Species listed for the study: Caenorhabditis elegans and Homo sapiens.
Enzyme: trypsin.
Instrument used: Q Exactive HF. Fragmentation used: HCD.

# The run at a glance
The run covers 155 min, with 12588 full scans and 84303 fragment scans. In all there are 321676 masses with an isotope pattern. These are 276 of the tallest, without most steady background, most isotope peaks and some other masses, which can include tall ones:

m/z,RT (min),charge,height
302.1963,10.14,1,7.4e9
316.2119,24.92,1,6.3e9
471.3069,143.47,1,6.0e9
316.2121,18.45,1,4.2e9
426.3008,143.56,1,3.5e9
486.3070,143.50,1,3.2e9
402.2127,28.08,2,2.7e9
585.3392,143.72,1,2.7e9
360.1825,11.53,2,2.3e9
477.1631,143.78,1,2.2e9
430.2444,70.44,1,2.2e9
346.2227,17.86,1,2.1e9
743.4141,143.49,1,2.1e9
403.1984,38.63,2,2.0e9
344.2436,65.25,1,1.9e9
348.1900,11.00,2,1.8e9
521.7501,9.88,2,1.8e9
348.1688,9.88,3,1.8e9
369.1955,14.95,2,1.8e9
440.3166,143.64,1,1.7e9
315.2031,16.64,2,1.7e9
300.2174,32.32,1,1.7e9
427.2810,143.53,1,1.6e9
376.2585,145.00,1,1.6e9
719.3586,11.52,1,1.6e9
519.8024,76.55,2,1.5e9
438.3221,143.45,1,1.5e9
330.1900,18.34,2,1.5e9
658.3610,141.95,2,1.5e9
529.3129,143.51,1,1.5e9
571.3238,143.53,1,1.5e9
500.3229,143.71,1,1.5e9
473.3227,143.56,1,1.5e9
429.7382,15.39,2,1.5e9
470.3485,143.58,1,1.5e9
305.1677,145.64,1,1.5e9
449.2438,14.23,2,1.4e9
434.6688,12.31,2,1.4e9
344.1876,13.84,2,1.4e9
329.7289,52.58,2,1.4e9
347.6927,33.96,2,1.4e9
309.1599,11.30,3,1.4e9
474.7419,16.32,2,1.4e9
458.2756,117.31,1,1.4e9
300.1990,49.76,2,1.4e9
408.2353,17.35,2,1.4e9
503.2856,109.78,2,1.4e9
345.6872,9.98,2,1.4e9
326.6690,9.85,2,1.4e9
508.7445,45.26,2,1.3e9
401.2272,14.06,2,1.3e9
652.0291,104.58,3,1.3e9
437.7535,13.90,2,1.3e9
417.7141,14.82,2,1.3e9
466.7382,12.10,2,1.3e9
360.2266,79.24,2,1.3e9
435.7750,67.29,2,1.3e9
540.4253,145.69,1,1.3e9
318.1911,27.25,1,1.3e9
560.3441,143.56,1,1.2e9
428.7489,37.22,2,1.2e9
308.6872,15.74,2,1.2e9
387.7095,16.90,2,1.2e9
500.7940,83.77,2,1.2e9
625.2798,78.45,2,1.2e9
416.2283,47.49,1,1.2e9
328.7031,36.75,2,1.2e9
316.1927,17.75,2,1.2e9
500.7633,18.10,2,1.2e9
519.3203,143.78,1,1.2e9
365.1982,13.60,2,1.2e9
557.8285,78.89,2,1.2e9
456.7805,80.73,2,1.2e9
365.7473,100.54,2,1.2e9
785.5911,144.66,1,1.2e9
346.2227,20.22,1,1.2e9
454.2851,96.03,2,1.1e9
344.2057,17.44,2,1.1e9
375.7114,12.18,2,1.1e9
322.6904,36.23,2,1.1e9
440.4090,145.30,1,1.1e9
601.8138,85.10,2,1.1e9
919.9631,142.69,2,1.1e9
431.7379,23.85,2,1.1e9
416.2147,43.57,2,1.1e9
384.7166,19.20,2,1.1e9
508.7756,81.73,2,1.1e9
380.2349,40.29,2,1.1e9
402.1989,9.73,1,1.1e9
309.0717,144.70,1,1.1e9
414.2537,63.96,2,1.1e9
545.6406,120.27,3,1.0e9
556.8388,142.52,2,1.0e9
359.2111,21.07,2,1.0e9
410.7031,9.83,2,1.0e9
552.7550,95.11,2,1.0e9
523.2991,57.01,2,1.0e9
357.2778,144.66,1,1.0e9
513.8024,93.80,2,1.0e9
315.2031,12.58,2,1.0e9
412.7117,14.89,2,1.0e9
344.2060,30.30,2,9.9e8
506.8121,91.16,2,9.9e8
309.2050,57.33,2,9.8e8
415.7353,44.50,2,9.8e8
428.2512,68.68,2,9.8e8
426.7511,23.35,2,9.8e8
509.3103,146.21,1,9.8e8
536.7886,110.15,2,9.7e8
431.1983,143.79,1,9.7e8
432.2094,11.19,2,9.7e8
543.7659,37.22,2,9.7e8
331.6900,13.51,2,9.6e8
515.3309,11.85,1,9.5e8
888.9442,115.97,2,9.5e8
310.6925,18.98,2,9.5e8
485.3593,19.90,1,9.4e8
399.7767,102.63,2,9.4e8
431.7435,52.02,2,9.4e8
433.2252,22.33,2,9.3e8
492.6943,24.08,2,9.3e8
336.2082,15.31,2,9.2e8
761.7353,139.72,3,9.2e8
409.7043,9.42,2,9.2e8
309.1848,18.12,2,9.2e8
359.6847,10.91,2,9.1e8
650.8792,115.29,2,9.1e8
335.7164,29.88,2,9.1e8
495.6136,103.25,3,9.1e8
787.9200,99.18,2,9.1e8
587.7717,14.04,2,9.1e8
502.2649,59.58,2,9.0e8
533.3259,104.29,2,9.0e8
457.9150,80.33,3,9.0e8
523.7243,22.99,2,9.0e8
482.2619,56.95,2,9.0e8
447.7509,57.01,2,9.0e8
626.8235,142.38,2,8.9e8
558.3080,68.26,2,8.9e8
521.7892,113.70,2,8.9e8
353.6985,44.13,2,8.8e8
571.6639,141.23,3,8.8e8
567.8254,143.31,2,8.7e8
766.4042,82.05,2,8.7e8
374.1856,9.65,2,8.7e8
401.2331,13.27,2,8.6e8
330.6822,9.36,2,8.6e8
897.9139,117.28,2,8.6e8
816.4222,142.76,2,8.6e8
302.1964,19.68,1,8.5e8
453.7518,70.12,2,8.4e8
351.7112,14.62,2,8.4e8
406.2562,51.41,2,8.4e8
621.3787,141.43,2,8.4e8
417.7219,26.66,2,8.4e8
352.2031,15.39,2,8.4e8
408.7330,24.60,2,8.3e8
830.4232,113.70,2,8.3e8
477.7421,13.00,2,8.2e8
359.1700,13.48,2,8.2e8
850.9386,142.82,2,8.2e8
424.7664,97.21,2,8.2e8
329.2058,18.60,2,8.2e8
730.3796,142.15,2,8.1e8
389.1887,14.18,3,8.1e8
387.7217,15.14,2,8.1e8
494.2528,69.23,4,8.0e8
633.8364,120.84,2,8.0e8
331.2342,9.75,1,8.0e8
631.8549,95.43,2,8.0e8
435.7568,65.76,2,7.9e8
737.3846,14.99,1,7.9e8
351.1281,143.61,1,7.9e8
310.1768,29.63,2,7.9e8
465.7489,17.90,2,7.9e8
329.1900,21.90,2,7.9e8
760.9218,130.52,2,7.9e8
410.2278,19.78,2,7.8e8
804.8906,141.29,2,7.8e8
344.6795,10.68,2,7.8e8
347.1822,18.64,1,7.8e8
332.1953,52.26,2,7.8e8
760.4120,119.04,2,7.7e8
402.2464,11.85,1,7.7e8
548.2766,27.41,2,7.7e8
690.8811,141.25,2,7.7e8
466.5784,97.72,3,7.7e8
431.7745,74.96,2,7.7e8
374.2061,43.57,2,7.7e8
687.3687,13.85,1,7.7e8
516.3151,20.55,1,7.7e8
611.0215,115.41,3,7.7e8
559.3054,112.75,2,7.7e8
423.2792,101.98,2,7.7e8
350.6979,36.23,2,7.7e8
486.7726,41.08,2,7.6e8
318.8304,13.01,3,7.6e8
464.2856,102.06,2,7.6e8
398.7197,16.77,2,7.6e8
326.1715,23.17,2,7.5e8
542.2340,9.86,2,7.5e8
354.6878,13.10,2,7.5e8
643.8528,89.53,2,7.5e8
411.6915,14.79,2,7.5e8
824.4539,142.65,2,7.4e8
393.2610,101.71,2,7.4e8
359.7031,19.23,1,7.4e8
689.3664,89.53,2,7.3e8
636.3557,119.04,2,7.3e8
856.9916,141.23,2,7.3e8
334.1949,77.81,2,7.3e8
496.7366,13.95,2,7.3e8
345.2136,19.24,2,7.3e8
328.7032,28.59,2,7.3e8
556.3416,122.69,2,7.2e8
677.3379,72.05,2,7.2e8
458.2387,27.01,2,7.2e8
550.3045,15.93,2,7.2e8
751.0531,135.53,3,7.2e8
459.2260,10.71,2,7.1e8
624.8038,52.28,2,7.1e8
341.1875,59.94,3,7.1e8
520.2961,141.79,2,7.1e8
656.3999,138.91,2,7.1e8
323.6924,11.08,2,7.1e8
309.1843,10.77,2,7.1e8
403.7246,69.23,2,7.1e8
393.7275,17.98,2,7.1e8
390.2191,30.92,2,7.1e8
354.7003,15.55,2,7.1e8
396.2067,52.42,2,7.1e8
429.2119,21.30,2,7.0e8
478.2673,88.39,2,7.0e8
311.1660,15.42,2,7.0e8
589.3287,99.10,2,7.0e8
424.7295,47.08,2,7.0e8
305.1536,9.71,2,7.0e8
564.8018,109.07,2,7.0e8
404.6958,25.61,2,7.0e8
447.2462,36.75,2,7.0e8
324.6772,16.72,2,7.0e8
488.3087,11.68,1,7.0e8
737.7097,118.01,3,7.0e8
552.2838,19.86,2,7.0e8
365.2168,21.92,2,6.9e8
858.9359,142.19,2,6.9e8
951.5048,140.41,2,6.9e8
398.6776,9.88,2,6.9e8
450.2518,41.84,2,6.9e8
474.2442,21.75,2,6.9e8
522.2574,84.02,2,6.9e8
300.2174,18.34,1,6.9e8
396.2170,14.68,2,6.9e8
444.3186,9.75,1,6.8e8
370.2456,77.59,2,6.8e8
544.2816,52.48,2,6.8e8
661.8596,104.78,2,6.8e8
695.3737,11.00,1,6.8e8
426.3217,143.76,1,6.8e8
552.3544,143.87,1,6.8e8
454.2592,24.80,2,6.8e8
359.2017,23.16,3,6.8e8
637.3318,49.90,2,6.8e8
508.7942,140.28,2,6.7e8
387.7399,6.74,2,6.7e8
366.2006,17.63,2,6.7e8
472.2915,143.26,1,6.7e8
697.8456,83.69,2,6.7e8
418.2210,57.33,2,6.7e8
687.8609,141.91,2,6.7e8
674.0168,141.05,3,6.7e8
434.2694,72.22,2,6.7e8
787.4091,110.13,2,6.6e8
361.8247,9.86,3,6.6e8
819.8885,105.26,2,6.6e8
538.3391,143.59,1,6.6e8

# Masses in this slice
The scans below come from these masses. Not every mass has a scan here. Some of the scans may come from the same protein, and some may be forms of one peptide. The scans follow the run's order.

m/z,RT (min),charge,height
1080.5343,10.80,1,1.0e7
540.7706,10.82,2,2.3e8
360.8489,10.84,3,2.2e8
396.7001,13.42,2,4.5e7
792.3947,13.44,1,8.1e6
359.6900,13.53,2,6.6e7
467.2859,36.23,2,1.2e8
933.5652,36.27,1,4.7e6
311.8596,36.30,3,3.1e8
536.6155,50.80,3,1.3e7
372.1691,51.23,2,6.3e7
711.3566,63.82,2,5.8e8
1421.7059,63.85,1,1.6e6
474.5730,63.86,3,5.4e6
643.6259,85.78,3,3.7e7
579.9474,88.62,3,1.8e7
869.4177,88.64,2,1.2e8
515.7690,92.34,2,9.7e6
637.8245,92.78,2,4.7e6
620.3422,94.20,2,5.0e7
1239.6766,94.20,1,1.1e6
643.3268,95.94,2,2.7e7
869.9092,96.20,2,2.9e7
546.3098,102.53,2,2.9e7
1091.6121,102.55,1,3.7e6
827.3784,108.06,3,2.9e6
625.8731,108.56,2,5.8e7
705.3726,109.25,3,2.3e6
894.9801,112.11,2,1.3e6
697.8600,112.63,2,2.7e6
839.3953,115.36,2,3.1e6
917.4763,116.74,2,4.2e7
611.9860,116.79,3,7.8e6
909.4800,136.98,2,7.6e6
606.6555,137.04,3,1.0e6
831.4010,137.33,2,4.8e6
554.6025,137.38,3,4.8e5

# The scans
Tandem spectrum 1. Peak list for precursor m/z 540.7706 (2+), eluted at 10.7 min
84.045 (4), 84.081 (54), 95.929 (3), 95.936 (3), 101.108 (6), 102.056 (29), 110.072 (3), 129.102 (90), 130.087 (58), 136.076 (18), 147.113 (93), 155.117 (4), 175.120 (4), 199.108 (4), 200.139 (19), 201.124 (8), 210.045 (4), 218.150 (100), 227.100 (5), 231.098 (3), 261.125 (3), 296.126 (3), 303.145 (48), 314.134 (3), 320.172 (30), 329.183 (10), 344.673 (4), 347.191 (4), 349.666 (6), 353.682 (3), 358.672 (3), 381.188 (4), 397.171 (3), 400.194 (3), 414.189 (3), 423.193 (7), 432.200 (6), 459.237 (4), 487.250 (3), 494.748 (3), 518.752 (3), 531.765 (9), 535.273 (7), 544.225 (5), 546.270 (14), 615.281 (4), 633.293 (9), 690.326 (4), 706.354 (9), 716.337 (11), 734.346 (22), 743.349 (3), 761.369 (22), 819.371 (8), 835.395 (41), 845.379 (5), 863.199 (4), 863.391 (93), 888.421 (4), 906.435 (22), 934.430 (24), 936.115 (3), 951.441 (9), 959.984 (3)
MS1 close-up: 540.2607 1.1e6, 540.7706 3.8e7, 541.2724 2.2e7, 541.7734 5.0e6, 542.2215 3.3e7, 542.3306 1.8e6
What it could be:
- YRPESTEAK [high, 99%]
Annotated peaks:
147.113 y1+
218.150 y2+
347.191 y3+
535.273 y5+
761.369 y7+
381.188 y7++
459.237 y8++
320.172 b2+
546.270 b4+
633.293 b5+
734.346 b6+
863.391 b7+
432.200 b7++
934.430 b8+
129.102 y1-H2O+
130.087 y1-NH3+
200.139 y2-H2O+
201.124 y2-NH3+
329.183 y3-H2O+
303.145 b2-NH3+
400.194 b3-NH3+
716.337 b6-H2O+
358.672 b6-H2O++
845.379 b7-H2O+
423.193 b7-H2O++
706.354 a6+
835.395 a7+
906.435 a8+
531.765 prec-H2O++
231.098 internal TE
296.126 internal PES-H2O
314.134 internal PES
544.225 internal PESTE
84.045 imm E-H2O
84.081 imm K-NH3
101.108 imm K
102.056 imm E
136.076 imm Y

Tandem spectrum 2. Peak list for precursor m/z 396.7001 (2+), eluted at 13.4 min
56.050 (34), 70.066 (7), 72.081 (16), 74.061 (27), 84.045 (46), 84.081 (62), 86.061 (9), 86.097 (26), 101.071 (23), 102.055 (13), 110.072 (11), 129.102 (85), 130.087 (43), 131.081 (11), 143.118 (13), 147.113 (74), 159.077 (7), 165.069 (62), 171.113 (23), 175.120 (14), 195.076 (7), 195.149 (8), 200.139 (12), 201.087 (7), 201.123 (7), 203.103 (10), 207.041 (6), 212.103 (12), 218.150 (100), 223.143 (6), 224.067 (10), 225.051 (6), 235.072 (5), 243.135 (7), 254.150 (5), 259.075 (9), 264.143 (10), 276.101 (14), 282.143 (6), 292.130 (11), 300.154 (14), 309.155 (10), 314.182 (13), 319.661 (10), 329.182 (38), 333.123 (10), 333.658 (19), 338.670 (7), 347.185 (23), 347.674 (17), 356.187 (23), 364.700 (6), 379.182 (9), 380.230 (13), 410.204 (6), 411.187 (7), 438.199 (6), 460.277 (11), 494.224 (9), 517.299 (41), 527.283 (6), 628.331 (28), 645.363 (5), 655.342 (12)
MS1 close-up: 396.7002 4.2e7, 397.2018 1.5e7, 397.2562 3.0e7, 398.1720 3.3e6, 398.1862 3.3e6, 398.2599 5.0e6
What it could be:
- M[Oxidation]QGLEAK [fairly high, 90%]
Annotated peaks:
147.113 y1+
218.150 y2+
460.277 y4+
517.299 y5+
645.363 y6+
276.101 b2+
333.123 b3+
129.102 y1-H2O+
130.087 y1-NH3+
200.139 y2-H2O+
201.123 y2-NH3+
329.182 y3-H2O+
628.331 y6-NH3+
212.103 b2-CH4SO+
259.075 b2-NH3+
364.700 prec-CH4SO++
282.143 internal GLE-H2O
300.154 internal GLE
84.045 imm E-H2O
84.081 imm K-NH3
86.097 imm L/I
101.071 imm Q
102.055 imm E

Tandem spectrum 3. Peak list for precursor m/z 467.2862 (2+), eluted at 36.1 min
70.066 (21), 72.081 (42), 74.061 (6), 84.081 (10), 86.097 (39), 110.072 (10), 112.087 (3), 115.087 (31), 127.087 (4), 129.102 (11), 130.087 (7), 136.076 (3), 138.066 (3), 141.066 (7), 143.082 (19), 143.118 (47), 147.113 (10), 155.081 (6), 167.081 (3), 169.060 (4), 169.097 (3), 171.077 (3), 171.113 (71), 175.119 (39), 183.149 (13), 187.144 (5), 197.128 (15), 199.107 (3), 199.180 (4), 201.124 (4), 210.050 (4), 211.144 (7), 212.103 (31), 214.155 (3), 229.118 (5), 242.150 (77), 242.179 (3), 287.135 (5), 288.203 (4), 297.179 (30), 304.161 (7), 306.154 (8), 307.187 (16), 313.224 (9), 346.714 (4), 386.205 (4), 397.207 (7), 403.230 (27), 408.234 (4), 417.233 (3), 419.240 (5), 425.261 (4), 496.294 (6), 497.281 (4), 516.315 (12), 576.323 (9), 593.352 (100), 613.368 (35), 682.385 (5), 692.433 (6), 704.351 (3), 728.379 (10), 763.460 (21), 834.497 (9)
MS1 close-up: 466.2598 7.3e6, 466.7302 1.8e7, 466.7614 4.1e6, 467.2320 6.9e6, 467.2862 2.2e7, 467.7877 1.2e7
What it could be:
- VAAVPAHIR [high, 99%]
Annotated peaks:
175.119 y1+
288.203 y2+
425.261 y3+
593.352 y5+
297.179 y5++
346.714 y6++
763.460 y7+
834.497 y8+
171.113 b2+
242.150 b3+
408.234 y3-NH3+
576.323 y5-NH3+
143.118 a2+
214.155 a3+
115.087 internal AA-CO
143.082 internal AA
169.097 internal PA
197.128 internal VP
306.154 internal PAH
419.240 internal PAHI
70.066 imm P
72.081 imm V
86.097 imm L/I
110.072 imm H
112.087 imm R-NH3

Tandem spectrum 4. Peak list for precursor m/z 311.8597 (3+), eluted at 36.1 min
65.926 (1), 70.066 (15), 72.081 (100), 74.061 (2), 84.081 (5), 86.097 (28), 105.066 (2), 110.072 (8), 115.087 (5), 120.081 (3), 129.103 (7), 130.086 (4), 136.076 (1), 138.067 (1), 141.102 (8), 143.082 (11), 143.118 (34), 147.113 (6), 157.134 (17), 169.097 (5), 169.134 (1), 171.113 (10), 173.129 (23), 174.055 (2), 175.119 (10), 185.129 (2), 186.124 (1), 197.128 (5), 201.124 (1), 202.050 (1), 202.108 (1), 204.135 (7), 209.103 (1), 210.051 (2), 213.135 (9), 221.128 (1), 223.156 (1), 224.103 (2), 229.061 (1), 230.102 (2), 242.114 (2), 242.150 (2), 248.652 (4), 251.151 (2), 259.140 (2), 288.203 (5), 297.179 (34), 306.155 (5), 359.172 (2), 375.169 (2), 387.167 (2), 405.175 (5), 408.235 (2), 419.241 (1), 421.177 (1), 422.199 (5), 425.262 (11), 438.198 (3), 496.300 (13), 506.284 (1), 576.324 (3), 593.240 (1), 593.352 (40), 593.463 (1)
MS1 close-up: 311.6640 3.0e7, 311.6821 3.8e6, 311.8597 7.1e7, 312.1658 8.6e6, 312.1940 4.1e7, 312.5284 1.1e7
Same neutral mass as scan 3, in a different charge state and at about the same time. Recurring here: that scan's b2+, b3+, y1+, y2+, y3+, y5+ and y5++.
What it could be:
- VAAVPAHIR [high, 99%]
Annotated peaks:
175.119 y1+
288.203 y2+
425.262 y3+
213.135 y3++
496.300 y4+
248.652 y4++
593.352 y5+
297.179 y5++
171.113 b2+
242.150 b3+
408.235 y3-NH3+
576.324 y5-NH3+
143.118 a2+
115.087 internal AA-CO
141.102 internal PA-CO
143.082 internal AA
169.097 internal PA
169.134 internal VP-CO
197.128 internal VP
209.103 internal AH
223.156 internal HI-CO
251.151 internal HI
306.155 internal PAH
419.241 internal PAHI
70.066 imm P
72.081 imm V
86.097 imm L/I
110.072 imm H

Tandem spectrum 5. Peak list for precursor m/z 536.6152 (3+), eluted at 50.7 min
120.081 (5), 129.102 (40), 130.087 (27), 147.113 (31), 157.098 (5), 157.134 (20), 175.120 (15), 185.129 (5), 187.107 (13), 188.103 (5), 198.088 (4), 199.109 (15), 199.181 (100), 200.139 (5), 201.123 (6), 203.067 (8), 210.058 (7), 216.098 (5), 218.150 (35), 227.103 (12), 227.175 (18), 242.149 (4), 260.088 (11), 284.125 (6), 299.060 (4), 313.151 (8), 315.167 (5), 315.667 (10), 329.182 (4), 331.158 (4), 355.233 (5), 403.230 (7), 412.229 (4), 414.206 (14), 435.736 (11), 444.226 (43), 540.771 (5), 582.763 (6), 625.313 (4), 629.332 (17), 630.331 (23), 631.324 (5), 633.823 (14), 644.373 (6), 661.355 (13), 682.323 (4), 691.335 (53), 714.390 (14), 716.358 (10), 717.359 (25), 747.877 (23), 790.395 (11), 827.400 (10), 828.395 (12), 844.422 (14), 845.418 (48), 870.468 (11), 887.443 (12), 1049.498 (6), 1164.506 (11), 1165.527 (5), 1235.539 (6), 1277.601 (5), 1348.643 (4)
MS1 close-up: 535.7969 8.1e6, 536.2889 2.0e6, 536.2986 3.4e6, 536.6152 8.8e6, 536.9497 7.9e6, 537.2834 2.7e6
What it could be:
- LLDK[Carboxymethyl]YRPESTEAK [medium, 75%]
Annotated peaks:
147.113 y1+
218.150 y2+
540.771 y9++
633.823 y10++
691.335 y11++
747.877 y12++
227.175 b2+
631.324 b10++
129.102 y1-H2O+
130.087 y1-NH3+
200.139 y2-H2O+
201.123 y2-NH3+
329.182 y3-H2O+
625.313 y10-NH3++
682.323 y11-H2O++
199.181 a2+

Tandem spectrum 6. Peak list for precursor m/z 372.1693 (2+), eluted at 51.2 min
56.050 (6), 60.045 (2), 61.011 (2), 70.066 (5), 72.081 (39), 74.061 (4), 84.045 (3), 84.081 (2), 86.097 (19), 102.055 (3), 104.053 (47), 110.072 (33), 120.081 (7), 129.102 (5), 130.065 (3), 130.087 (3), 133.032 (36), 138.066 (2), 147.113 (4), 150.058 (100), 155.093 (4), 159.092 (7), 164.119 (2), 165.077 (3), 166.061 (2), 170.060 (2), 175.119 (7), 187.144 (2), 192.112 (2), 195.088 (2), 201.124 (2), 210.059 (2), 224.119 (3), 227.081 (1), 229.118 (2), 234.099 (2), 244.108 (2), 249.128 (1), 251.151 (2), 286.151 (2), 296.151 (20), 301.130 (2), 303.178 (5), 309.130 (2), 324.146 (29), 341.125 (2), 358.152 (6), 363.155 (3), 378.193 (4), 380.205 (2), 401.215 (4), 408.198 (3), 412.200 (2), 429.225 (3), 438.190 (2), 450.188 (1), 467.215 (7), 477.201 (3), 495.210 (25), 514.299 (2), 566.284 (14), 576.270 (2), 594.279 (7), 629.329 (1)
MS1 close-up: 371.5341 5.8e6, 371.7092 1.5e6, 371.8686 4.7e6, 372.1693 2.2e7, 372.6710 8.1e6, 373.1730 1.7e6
What it could be:
- HWGGGVM [medium, 80%]
Annotated peaks:
150.058 y1+
249.128 y2+
324.146 b2+
438.190 b4+
495.210 b5+
594.279 b6+
363.155 b3-H2O+
477.201 b5-H2O+
576.270 b6-H2O+
296.151 a2+
467.215 a5+
566.284 a6+
244.108 internal WG
301.130 internal WGG
358.152 internal WGGG
72.081 imm V
104.053 imm M
110.072 imm H
159.092 imm W

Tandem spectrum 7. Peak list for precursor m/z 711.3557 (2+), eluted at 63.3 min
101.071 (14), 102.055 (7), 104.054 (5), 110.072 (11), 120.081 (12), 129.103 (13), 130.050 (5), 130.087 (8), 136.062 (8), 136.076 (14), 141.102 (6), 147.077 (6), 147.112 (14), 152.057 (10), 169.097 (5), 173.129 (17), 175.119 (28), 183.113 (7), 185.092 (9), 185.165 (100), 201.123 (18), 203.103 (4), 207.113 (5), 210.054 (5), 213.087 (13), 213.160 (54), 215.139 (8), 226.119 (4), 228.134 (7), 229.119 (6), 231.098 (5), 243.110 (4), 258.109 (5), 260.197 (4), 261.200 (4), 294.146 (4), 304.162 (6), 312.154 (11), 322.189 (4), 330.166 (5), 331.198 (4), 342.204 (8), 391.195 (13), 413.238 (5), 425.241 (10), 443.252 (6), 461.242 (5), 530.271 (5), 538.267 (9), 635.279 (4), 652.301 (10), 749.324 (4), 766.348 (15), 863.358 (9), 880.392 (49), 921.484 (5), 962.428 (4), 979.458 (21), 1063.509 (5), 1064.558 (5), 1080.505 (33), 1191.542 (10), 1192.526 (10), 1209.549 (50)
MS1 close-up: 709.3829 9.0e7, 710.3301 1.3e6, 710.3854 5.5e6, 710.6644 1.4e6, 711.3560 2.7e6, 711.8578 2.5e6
What it could be:
- LVETVNNNFSER [high, 99%]
Annotated peaks:
175.119 y1+
304.162 y2+
391.195 y3+
538.267 y4+
652.301 y5+
766.348 y6+
880.392 y7+
979.458 y8+
1080.505 y9+
1209.549 y10+
213.160 b2+
342.204 b3+
443.252 b4+
635.279 y5-NH3+
749.324 y6-NH3+
863.358 y7-NH3+
962.428 y8-NH3+
1191.542 y10-H2O+
1192.526 y10-NH3+
425.241 b4-H2O+
185.165 a2+
173.129 internal TV-CO
183.113 internal TV-H2O
201.123 internal TV
203.103 internal ET-CO
213.087 internal ET-H2O
229.119 internal VE
231.098 internal ET
312.154 internal VET-H2O
330.166 internal VET
102.055 imm E
120.081 imm F

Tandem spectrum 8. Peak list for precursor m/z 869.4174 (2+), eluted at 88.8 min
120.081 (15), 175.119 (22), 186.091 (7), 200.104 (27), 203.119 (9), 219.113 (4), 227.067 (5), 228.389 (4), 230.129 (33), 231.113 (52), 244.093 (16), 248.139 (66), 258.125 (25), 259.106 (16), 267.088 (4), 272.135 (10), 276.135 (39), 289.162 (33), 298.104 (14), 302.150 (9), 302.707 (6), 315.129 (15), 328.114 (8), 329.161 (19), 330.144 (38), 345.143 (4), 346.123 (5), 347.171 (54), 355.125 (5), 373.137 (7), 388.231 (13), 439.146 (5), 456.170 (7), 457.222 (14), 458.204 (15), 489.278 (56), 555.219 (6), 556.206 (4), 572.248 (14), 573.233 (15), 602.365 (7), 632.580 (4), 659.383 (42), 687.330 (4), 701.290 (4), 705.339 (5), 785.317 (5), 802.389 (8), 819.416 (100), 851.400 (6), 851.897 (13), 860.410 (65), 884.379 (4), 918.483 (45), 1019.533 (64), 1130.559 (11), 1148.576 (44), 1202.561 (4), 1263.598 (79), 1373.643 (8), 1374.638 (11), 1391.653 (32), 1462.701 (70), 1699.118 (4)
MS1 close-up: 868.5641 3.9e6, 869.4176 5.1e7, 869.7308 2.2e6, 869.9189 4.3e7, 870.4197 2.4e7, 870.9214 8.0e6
What it could be:
- QFAQDETVC[Carbamidomethyl]GITVNR [high, 99%]
Annotated peaks:
175.119 y1+
289.162 y2+
388.231 y3+
489.278 y4+
602.365 y5+
659.383 y6+
819.416 y7+
918.483 y8+
1019.533 y9+
1148.576 y10+
1263.598 y11+
1391.653 y12+
1462.701 y13+
276.135 b2+
347.171 b3+
272.135 y2-NH3+
802.389 y7-NH3+
1130.559 y10-H2O+
1373.643 y12-H2O+
1374.638 y12-NH3+
687.330 y12-H2O++
258.125 b2-H2O+
259.106 b2-NH3+
329.161 b3-H2O+
330.144 b3-NH3+
457.222 b4-H2O+
458.204 b4-NH3+
572.248 b5-H2O+
573.233 b5-NH3+
701.290 b6-H2O+
248.139 a2+
860.410 prec-H2O++
200.104 internal AQ
219.113 internal FA
244.093 internal QD
315.129 internal AQD
328.114 internal DET-H2O
346.123 internal DET
355.125 internal QDE-H2O
373.137 internal QDE
120.081 imm F

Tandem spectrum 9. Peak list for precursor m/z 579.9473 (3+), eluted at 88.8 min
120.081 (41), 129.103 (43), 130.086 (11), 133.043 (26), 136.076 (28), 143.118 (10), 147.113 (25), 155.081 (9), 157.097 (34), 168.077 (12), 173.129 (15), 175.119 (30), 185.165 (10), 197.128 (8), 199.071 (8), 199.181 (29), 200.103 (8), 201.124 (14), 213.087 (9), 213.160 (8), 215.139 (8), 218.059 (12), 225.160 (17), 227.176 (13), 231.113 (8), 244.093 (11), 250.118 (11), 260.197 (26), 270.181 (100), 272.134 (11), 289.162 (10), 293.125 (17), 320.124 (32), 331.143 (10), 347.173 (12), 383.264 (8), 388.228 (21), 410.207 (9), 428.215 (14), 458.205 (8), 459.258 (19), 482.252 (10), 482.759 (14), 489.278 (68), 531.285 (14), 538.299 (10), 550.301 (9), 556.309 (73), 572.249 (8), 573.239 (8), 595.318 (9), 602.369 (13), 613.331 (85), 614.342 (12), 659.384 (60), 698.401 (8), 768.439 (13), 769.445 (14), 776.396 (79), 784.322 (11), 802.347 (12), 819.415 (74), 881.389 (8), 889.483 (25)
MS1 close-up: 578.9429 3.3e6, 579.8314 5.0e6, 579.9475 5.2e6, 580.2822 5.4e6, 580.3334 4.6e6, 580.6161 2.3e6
The same neutral mass as scan 8, in a different charge state and at about the same time. Recurring here: that scan's b3+, y1+, y2+, y3+, y4+, y5+, y6+ and y7+.
What it could be:
- QFAQDETVC[Carbamidomethyl]GITVNR [high, 99%]
Annotated peaks:
175.119 y1+
289.162 y2+
388.228 y3+
489.278 y4+
602.369 y5+
659.384 y6+
819.415 y7+
410.207 y7++
347.173 b3+
272.134 y2-NH3+
458.205 b4-NH3+
572.249 b5-H2O+
331.143 internal C[Carbamidomethyl]GI
120.081 imm F
133.043 imm C(cam)

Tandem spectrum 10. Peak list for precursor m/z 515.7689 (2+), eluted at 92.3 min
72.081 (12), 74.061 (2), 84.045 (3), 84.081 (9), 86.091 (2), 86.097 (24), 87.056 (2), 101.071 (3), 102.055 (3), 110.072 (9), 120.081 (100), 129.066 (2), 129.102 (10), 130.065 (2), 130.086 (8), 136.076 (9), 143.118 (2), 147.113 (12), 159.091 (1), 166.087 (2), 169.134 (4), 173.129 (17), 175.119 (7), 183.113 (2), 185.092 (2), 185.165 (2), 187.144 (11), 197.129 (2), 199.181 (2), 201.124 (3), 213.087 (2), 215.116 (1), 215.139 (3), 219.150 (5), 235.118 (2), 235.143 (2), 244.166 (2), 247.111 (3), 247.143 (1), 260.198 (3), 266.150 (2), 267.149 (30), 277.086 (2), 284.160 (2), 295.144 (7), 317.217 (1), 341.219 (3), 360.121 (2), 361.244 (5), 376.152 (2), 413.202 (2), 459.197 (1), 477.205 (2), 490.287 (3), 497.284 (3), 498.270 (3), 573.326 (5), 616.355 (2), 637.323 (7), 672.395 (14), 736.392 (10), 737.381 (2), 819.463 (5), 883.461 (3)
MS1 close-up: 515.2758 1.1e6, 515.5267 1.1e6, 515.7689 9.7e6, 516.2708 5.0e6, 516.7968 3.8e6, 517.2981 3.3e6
What it could be:
- FFVM[Oxidation]ETLK [high, 99%]
Annotated peaks:
147.113 y1+
260.198 y2+
361.244 y3+
490.287 y4+
637.323 y5+
736.392 y6+
883.461 y7+
295.144 b2+
129.102 y1-H2O+
130.086 y1-NH3+
573.326 y5-CH4SO+
672.395 y6-CH4SO+
819.463 y7-CH4SO+
267.149 a2+
187.144 internal TL-CO
197.129 internal TL-H2O
215.139 internal TL
219.150 internal FV-CO
247.111 internal VM[Oxidation]
247.143 internal FV
277.086 internal M[Oxidation]E
376.152 internal VM[Oxidation]E
477.205 internal VM[Oxidation]ET
72.081 imm V
74.061 imm T
84.045 imm E-H2O
84.081 imm K-NH3
86.097 imm L/I
102.055 imm E
120.081 imm F

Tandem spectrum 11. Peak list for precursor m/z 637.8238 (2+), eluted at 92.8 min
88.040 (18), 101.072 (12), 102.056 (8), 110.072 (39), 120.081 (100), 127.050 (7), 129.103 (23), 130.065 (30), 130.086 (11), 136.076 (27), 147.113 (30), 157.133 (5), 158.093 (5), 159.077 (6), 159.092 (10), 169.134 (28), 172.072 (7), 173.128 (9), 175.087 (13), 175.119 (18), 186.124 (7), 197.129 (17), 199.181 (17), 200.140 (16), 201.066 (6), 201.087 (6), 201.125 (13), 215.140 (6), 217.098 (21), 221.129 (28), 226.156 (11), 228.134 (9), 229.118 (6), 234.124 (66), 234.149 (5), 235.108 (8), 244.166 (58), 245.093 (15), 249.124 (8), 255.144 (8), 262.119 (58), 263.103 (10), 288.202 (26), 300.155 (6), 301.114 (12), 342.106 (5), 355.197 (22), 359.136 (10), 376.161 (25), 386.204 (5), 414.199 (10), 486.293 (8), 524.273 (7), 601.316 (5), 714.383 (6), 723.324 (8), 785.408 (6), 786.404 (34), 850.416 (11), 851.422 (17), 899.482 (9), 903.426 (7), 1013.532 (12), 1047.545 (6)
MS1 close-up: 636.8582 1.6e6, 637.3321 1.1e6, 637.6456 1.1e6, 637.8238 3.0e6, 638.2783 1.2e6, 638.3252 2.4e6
What it could be:
- NFNIGQDIQ[Deamidated]PK [fairly high, 95%]
Annotated peaks:
147.113 y1+
244.166 y2+
486.293 y4+
601.316 y5+
786.404 y7+
899.482 y8+
1013.532 y9+
262.119 b2+
376.161 b3+
129.103 y1-H2O+
130.086 y1-NH3+
226.156 y2-H2O+
355.197 y3-H2O+
245.093 b2-NH3+
359.136 b3-NH3+
234.124 a2+
200.140 internal NI-CO
201.125 internal DI-CO
228.134 internal NI
229.118 internal DI
301.114 internal GQD
414.199 internal IGQD
88.040 imm D
101.072 imm Q
120.081 imm F

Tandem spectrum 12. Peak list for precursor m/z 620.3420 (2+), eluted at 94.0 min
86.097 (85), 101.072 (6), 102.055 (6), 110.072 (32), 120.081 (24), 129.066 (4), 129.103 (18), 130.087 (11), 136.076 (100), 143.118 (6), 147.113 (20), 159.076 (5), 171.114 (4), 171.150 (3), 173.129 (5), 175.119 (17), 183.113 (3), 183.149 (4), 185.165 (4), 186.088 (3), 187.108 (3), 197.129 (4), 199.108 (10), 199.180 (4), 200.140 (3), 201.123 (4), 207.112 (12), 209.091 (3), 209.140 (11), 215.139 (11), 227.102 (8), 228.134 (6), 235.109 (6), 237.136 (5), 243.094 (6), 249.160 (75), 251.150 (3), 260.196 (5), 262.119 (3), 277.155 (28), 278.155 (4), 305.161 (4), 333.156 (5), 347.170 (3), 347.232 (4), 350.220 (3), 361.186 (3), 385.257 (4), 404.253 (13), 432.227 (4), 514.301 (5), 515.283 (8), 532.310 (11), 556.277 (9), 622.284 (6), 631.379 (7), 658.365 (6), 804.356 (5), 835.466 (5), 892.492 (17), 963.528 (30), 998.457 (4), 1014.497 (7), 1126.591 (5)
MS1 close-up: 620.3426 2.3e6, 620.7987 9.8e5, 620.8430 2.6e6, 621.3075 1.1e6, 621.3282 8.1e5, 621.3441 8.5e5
What it could be:
- IYAGGFVQGSLK [high, 99%]
Annotated peaks:
147.113 y1+
260.196 y2+
347.232 y3+
404.253 y4+
532.310 y5+
631.379 y6+
835.466 y8+
892.492 y9+
963.528 y10+
1126.591 y11+
277.155 b2+
129.103 y1-H2O+
130.087 y1-NH3+
514.301 y5-H2O+
515.283 y5-NH3+
249.160 a2+
129.066 internal AG
173.129 internal SL-CO
183.113 internal SL-H2O
186.088 internal QG
200.140 internal VQ-CO
201.123 internal SL
207.112 internal YA-CO
228.134 internal VQ
235.109 internal YA
262.119 internal GGF
333.156 internal AGGF
361.186 internal GGFV
432.227 internal GFVQ
86.097 imm L/I
101.072 imm Q
120.081 imm F
136.076 imm Y

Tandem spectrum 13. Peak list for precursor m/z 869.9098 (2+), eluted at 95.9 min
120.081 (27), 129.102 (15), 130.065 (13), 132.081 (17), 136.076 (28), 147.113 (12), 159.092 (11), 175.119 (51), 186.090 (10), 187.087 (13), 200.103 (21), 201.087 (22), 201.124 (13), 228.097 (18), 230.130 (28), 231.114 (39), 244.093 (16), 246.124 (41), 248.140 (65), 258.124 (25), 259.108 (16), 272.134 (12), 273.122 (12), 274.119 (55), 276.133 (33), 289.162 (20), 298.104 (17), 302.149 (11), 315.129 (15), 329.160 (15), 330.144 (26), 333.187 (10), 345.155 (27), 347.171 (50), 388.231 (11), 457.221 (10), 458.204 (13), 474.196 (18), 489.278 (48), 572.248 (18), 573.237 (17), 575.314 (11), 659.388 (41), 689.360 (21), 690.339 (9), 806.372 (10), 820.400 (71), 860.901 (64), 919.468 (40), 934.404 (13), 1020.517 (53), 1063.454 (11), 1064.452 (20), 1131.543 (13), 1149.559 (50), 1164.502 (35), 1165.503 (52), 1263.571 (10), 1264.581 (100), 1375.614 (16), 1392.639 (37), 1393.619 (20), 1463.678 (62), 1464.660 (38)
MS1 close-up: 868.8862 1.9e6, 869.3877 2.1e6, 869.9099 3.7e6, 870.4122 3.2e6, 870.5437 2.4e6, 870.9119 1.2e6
What it could be: no reliable match

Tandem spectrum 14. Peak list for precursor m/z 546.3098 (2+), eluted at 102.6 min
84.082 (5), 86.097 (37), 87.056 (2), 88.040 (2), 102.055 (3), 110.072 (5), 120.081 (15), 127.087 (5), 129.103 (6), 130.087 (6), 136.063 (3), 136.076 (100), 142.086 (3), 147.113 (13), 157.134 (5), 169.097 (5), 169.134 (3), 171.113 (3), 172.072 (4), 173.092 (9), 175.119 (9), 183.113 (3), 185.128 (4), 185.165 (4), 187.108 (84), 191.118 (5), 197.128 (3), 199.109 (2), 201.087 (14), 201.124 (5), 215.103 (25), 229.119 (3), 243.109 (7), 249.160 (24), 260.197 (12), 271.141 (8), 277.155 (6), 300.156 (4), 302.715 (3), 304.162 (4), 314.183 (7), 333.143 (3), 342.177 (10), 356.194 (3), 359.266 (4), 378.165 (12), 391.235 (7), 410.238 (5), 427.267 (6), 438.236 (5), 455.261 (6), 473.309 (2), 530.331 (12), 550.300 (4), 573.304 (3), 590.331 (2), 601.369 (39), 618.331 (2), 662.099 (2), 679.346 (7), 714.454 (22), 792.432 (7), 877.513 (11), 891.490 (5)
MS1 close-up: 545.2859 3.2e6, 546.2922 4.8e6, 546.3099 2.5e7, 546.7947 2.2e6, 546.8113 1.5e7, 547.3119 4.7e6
What it could be:
- DVYLAGNVLK [high, 99%]
Annotated peaks:
147.113 y1+
260.197 y2+
359.266 y3+
473.309 y4+
530.331 y5+
601.369 y6+
714.454 y7+
877.513 y8+
215.103 b2+
378.165 b3+
129.103 y1-H2O+
130.087 y1-NH3+
88.040 a1+
187.108 a2+
157.134 internal LA-CO
172.072 internal GN
185.128 internal LA
243.109 internal AGN
249.160 internal YL-CO
271.141 internal GNV
277.155 internal YL
342.177 internal AGNV
356.194 internal LAGN
84.082 imm K-NH3
86.097 imm L/I
87.056 imm N
136.076 imm Y

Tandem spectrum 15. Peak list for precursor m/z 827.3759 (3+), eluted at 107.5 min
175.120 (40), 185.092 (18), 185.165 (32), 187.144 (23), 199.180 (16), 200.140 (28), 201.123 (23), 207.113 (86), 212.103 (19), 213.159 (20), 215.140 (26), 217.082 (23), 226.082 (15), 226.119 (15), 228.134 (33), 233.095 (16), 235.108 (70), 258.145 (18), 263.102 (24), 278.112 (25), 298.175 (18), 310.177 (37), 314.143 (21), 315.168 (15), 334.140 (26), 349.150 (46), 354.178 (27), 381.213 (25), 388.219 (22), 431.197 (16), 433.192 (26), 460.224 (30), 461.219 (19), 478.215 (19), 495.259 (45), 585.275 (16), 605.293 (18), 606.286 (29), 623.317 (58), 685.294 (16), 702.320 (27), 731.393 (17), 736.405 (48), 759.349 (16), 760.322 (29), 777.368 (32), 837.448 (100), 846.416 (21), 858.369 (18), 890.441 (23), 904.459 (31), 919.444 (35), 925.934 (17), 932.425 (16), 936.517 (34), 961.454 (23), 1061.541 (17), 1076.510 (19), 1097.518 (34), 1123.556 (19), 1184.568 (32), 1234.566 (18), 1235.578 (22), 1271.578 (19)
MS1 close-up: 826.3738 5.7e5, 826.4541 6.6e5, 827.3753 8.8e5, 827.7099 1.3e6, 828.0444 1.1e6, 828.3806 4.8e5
What it could be: no reliable match

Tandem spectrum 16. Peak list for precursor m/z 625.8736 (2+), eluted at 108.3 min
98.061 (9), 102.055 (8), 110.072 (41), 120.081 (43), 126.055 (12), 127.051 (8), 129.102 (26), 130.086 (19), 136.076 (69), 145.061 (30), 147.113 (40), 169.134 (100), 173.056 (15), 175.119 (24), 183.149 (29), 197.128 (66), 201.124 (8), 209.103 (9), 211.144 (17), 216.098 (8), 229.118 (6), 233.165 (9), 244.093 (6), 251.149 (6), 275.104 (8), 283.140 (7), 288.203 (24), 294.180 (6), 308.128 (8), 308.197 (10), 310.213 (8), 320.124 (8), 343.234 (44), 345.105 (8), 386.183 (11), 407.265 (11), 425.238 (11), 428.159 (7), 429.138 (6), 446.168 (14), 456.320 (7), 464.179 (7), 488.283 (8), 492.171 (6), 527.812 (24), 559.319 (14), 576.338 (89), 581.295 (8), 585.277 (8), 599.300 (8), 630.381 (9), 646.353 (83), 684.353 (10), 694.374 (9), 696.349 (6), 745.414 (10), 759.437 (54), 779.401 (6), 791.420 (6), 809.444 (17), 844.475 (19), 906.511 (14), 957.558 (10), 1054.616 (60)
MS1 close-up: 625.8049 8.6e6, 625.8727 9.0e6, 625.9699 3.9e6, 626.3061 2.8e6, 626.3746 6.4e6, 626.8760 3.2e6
What it could be:
- VPPIVDSSLPVK [high, 99%]
Annotated peaks:
147.113 y1+
343.234 y3+
456.320 y4+
630.381 y6+
745.414 y7+
844.475 y8+
957.558 y9+
1054.616 y10+
527.812 y10++
576.338 y11++
197.128 b2+
294.180 b3+
407.265 b4+
129.102 y1-H2O+
130.086 y1-NH3+
169.134 a2+
308.197 internal PPI
310.213 internal PIV
425.238 internal PIVD
599.300 internal PIVDSS

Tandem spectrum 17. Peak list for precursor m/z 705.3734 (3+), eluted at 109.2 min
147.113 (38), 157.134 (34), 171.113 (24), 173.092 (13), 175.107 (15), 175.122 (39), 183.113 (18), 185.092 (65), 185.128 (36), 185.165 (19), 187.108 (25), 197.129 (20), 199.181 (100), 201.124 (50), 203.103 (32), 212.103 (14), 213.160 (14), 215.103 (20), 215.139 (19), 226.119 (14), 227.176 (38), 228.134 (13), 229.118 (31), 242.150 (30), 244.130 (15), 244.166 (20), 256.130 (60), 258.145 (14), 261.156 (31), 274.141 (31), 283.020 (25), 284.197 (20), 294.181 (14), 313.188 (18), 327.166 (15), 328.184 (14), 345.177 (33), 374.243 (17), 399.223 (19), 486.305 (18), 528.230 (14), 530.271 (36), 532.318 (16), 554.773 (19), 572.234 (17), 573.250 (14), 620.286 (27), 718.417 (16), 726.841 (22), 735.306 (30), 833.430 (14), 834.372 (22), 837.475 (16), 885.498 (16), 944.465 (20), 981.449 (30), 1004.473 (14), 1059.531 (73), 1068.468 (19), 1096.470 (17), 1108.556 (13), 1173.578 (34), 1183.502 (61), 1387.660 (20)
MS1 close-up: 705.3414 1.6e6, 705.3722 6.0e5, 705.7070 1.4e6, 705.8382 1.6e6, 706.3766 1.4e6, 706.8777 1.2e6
What it could be:
- TTAAVALVDVNPEDK[Carboxymethyl]SALNK [medium, 75%]
Annotated peaks:
147.113 y1+
261.156 y2+
374.243 y3+
532.318 y5+
718.417 y6+
833.430 y7+
1059.531 y9+
530.271 y9++
1173.578 y10+
1387.660 y12+
203.103 b2+
274.141 b3+
345.177 b4+
244.130 y2-NH3+
258.145 y5-NH3++
944.465 y8-H2O+
185.092 b2-H2O+
256.130 b3-H2O+
327.166 b4-H2O+
175.107 a2+
242.150 internal AAV
284.197 internal VAL
313.188 internal AAVA
328.184 internal LVD
399.223 internal ALVD
528.230 internal PEDK[Carboxymethyl]

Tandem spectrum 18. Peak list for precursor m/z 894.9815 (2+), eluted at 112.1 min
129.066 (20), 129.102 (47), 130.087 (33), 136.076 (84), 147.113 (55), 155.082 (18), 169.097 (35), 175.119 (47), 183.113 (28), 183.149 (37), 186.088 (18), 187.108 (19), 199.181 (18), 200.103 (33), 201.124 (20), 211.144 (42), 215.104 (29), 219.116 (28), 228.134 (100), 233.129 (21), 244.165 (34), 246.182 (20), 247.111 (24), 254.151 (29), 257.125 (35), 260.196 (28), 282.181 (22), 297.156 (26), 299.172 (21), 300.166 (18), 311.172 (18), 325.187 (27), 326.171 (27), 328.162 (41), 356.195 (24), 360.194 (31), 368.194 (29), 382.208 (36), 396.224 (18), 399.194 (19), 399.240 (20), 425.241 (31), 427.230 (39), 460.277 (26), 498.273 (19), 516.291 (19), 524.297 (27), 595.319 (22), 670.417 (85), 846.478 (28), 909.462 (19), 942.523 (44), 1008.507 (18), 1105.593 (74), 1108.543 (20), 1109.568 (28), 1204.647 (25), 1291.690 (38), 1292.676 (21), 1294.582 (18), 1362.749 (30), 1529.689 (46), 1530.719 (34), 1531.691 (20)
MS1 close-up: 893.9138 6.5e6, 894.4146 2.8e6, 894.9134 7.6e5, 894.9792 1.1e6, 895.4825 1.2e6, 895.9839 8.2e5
What it could be:
- GAVAGAASVYGNTPIDVVK [high, 99%]
Annotated peaks:
147.113 y1+
246.182 y2+
460.277 y4+
670.417 y6+
942.523 y9+
1105.593 y10+
1204.647 y11+
1291.690 y12+
129.066 b2+
228.134 b3+
299.172 b4+
356.195 b5+
427.230 b6+
498.273 b7+
129.102 y1-H2O+
130.087 y1-NH3+
200.103 internal AGA
326.171 internal PID
425.241 internal PIDV
136.076 imm Y

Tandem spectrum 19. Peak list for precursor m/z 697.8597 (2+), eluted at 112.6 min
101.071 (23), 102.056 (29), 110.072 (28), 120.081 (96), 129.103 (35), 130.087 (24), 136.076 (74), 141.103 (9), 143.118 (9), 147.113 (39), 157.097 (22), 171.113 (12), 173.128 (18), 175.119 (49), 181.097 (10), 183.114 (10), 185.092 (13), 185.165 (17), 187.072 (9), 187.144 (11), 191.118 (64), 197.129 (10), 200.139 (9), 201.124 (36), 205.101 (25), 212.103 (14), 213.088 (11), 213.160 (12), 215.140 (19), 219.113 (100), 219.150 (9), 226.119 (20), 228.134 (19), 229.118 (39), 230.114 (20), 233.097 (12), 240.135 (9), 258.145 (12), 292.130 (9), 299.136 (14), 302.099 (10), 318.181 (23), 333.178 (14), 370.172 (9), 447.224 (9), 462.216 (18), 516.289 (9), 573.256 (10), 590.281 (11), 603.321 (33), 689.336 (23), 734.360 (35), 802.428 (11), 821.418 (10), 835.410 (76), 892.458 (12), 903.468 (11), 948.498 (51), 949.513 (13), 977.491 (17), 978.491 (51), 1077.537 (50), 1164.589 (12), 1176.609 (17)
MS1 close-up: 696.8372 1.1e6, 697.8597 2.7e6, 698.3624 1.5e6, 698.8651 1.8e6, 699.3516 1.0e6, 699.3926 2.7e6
What it could be:
- AFVELTMSNNIR [high, 99%]
Annotated peaks:
175.119 y1+
516.289 y4+
603.321 y5+
734.360 y6+
835.410 y7+
948.498 y8+
1077.537 y9+
1176.609 y10+
219.113 b2+
318.181 b3+
447.224 b4+
191.118 a2+
187.144 internal LT-CO
197.129 internal LT-H2O
200.139 internal NI-CO
201.124 internal VE-CO
205.101 internal TM-CO
215.140 internal LT
228.134 internal NI
229.118 internal VE
233.097 internal TM
102.056 imm E
120.081 imm F

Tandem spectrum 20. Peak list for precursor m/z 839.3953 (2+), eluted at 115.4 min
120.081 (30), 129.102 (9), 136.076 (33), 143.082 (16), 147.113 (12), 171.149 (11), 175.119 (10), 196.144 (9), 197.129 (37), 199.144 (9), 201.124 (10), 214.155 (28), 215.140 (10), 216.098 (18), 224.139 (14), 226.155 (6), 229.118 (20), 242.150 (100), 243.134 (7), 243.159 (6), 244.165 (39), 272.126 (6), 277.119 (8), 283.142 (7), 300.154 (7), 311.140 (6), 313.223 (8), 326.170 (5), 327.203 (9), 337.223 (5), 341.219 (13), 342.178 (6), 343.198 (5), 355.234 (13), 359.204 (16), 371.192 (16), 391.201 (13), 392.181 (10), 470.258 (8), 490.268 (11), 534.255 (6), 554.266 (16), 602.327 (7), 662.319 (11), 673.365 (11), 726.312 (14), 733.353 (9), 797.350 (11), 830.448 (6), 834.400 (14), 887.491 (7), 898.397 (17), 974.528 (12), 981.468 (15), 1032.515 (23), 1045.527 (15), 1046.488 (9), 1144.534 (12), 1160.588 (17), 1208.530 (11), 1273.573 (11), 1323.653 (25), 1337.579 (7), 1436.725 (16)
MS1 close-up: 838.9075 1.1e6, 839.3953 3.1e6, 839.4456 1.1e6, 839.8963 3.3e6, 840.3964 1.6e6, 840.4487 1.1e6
What it could be:
- AAVVEYFTAGDYM[Oxidation]PK [high, 99%]
Annotated peaks:
147.113 y1+
244.165 y2+
391.201 y3+
554.266 y4+
726.312 y6+
797.350 y7+
898.397 y8+
1208.530 y10+
1337.579 y11+
143.082 b2+
242.150 b3+
341.219 b4+
470.258 b5+
129.102 y1-H2O+
226.155 y2-H2O+
327.203 y3-CH4SO+
490.268 y4-CH4SO+
662.319 y6-CH4SO+
733.353 y7-CH4SO+
834.400 y8-CH4SO+
981.468 y9-CH4SO+
1144.534 y10-CH4SO+
1273.573 y11-CH4SO+
224.139 b3-H2O+
214.155 a3+
313.223 a4+
171.149 internal VV-CO
199.144 internal VV
201.124 internal VE-CO
229.118 internal VE
283.142 internal YF-CO
311.140 internal YF
392.181 internal VEY
120.081 imm F
136.076 imm Y

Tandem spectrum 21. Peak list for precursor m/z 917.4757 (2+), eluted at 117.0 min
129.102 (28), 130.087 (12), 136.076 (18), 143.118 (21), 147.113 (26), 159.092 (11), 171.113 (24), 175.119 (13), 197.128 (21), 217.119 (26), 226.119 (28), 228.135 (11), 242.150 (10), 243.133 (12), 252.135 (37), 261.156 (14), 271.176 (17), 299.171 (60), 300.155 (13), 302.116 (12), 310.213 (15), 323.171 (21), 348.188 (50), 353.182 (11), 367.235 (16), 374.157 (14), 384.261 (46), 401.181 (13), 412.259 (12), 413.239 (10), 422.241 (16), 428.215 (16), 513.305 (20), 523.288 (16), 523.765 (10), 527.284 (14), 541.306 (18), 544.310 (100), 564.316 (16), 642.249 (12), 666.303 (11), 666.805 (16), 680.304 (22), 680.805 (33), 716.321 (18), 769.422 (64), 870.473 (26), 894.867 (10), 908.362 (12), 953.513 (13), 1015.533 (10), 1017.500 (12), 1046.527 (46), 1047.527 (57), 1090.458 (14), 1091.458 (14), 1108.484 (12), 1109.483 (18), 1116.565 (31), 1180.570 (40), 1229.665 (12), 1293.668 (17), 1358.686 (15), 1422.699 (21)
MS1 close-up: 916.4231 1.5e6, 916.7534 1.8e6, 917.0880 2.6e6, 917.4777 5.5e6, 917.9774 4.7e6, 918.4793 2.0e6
What it could be:
- AGLGIEIYM[Oxidation]TPQPVSNK [high, 99%]
Annotated peaks:
147.113 y1+
261.156 y2+
348.188 y3+
544.310 y5+
769.422 y7+
870.473 y8+
1017.500 y9+
1180.570 y10+
1293.668 y11+
1422.699 y12+
242.150 b3+
299.171 b4+
412.259 b5+
541.306 b6+
129.102 y1-H2O+
130.087 y1-NH3+
527.284 y5-NH3+
953.513 y9-CH4SO+
1116.565 y10-CH4SO+
523.288 b6-H2O+
1047.527 b10-H2O+
271.176 a4+
384.261 a5+
513.305 a6+
143.118 internal GL-CO
171.113 internal GL
197.128 internal PV
226.119 internal PQ
228.135 internal GLG
243.133 internal IE
300.155 internal GIE
323.171 internal PQP
413.239 internal LGIE
422.241 internal PQPV
136.076 imm Y

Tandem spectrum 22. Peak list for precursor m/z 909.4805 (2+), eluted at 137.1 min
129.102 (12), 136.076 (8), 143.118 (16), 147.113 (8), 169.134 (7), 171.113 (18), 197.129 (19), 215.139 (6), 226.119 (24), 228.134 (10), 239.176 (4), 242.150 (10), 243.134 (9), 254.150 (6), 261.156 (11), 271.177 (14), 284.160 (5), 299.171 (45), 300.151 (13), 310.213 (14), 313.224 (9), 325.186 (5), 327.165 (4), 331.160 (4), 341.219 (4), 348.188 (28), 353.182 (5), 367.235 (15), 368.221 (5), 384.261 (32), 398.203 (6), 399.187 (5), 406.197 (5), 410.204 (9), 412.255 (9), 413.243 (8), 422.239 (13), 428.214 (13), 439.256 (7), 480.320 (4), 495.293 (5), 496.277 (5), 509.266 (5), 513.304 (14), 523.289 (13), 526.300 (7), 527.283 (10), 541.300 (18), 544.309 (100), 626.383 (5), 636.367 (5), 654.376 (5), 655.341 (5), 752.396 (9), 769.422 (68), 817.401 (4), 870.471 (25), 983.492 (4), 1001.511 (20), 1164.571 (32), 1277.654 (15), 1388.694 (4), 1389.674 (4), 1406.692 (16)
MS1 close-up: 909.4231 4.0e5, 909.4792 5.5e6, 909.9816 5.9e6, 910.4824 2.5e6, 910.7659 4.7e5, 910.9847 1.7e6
Against scan 21, the neutral mass is about 15.99 Da lighter. The peaks in common include that scan's b5+, b6+, y1+, y2+, y3+, y5+, y7+ and y8+. Moved by the same mass: that scan's y9+ to 1001.511, y10+ to 1164.571, y11+ to 1277.654, y12+ to 1406.692.
What it could be:
- AGLGIEIYMTPQPVSNK [high, 99%]
Annotated peaks:
147.113 y1+
261.156 y2+
348.188 y3+
544.309 y5+
769.422 y7+
870.471 y8+
1001.511 y9+
1164.571 y10+
1277.654 y11+
1406.692 y12+
242.150 b3+
299.171 b4+
412.255 b5+
541.300 b6+
654.376 b7+
129.102 y1-H2O+
331.160 y3-NH3+
526.300 y5-H2O+
527.283 y5-NH3+
655.341 y6-NH3+
752.396 y7-NH3+
983.492 y9-H2O+
1388.694 y12-H2O+
1389.674 y12-NH3+
523.289 b6-H2O+
636.367 b7-H2O+
271.177 a4+
384.261 a5+
513.304 a6+
626.383 a7+
143.118 internal GL-CO
169.134 internal PV-CO
171.113 internal GL
197.129 internal PV
215.139 internal IE-CO
226.119 internal PQ
228.134 internal GLG
243.134 internal IE
284.160 internal PVS
325.186 internal QPV
327.165 internal TPQ
341.219 internal GLGI
398.203 internal PVSN
406.197 internal EIY
413.243 internal LGIE
422.239 internal PQPV
136.076 imm Y

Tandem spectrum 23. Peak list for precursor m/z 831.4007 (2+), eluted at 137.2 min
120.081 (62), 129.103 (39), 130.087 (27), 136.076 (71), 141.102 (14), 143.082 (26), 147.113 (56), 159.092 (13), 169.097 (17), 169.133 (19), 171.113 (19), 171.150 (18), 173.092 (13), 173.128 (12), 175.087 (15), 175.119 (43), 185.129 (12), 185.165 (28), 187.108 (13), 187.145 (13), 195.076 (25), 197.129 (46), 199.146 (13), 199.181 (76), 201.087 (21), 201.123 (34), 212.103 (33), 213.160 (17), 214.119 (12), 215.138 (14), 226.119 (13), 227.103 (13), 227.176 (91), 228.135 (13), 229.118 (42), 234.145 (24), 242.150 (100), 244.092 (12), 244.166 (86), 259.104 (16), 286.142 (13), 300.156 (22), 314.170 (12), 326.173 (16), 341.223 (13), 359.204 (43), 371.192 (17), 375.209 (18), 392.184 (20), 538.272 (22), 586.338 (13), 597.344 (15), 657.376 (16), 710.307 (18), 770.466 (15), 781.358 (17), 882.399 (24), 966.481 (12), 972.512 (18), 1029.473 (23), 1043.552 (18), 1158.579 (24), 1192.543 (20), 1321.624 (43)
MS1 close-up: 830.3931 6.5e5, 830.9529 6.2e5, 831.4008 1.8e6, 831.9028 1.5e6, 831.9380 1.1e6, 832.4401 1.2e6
Relative to scan 20, the neutral mass is about 15.99 Da lighter. The peaks in common include scan 20's b2+, b3+, b4+, y1+ and y2+. Moved by the same mass: that scan's y3+ to 375.209, y4+ to 538.272, y6+ to 710.307, y7+ to 781.358, y8+ to 882.399.
What it could be:
- AAVVEYFTAGDYMPK [high, 99%]
Annotated peaks:
147.113 y1+
244.166 y2+
375.209 y3+
538.272 y4+
710.307 y6+
781.358 y7+
882.399 y8+
1029.473 y9+
1192.543 y10+
143.082 b2+
242.150 b3+
341.223 b4+
129.103 y1-H2O+
130.087 y1-NH3+
244.092 internal AGD
392.184 internal VEY
120.081 imm F
136.076 imm Y

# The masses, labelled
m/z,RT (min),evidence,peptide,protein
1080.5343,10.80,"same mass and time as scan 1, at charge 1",YRPESTEAK,rpl-7A
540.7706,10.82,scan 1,YRPESTEAK,rpl-7A
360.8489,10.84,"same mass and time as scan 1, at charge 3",YRPESTEAK,rpl-7A
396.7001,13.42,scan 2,M[Oxidation]QGLEAK,K11H3.3
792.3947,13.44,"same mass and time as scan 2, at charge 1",M[Oxidation]QGLEAK,K11H3.3
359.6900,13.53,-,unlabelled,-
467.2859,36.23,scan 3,VAAVPAHIR,rpl-7A
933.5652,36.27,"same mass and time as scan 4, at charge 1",VAAVPAHIR,rpl-7A
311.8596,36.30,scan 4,VAAVPAHIR,rpl-7A
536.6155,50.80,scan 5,LLDK[Carboxymethyl]YRPESTEAK (uncertain),"rpl-7A, if the peptide is right"
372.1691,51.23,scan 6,HWGGGVM (uncertain),"rpl-7A, if the peptide is right"
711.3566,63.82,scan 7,LVETVNNNFSER,rpl-7A
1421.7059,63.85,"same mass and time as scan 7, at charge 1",LVETVNNNFSER,rpl-7A
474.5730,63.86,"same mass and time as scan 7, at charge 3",LVETVNNNFSER,rpl-7A
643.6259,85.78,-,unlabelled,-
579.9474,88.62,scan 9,QFAQDETVC[Carbamidomethyl]GITVNR,lys-7
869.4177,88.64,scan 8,QFAQDETVC[Carbamidomethyl]GITVNR,lys-7
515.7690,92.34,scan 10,FFVM[Oxidation]ETLK,K11H3.3
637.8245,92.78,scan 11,NFNIGQDIQ[Deamidated]PK,rpl-7A
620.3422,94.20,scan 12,IYAGGFVQGSLK,lys-7
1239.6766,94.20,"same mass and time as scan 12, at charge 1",IYAGGFVQGSLK,lys-7
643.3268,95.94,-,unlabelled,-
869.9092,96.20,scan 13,unlabelled,-
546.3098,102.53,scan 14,DVYLAGNVLK,lys-7
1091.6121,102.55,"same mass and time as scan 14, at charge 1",DVYLAGNVLK,lys-7
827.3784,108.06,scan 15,unlabelled,-
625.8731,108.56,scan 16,VPPIVDSSLPVK,lys-7
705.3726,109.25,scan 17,TTAAVALVDVNPEDK[Carboxymethyl]SALNK (uncertain),"rpl-7A, if the peptide is right"
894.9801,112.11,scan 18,GAVAGAASVYGNTPIDVVK,K11H3.3
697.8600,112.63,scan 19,AFVELTMSNNIR,Solute carrier family 12 member 9 (O44846)
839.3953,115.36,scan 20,AAVVEYFTAGDYM[Oxidation]PK,Solute carrier family 12 member 9 (O44846)
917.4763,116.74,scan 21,AGLGIEIYM[Oxidation]TPQPVSNK,lys-7
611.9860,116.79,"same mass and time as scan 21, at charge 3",AGLGIEIYM[Oxidation]TPQPVSNK,lys-7
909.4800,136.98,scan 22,AGLGIEIYMTPQPVSNK,lys-7
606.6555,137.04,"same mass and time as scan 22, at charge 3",AGLGIEIYMTPQPVSNK,lys-7
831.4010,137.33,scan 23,AAVVEYFTAGDYMPK,Solute carrier family 12 member 9 (O44846)
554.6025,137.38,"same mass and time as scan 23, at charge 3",AAVVEYFTAGDYMPK,Solute carrier family 12 member 9 (O44846)

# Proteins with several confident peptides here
- Scans 1, 3, 4, 7 and 11: 4 peptides of Large ribosomal subunit protein eL8 (rpl-7A, Q966C6). These scans cover residues 11-19, 39-49, 103-111 and 219-230 of its 265 residues. Scans 5, 6 and 17 may belong here too.
- Scans 2, 10 and 18: 3 peptides of Putative tricarboxylate transport protein, mitochondrial (K11H3.3, P34519). These scans cover residues 199-206, 227-245 and 248-254 of its 312 residues.
- Scans 8, 9, 12, 14, 16, 21 and 22: 5 peptides of Lysozyme-like protein 7 (lys-7, O16202). These scans cover residues 23-34, 106-122, 239-263 and 271-282 of its 283 residues.
- Scans 19, 20 and 23: 2 peptides of Solute carrier family 12 member 9 (CELE_T04B8.5, O44846). These scans cover residues 650-661 and 712-726 of its 952 residues.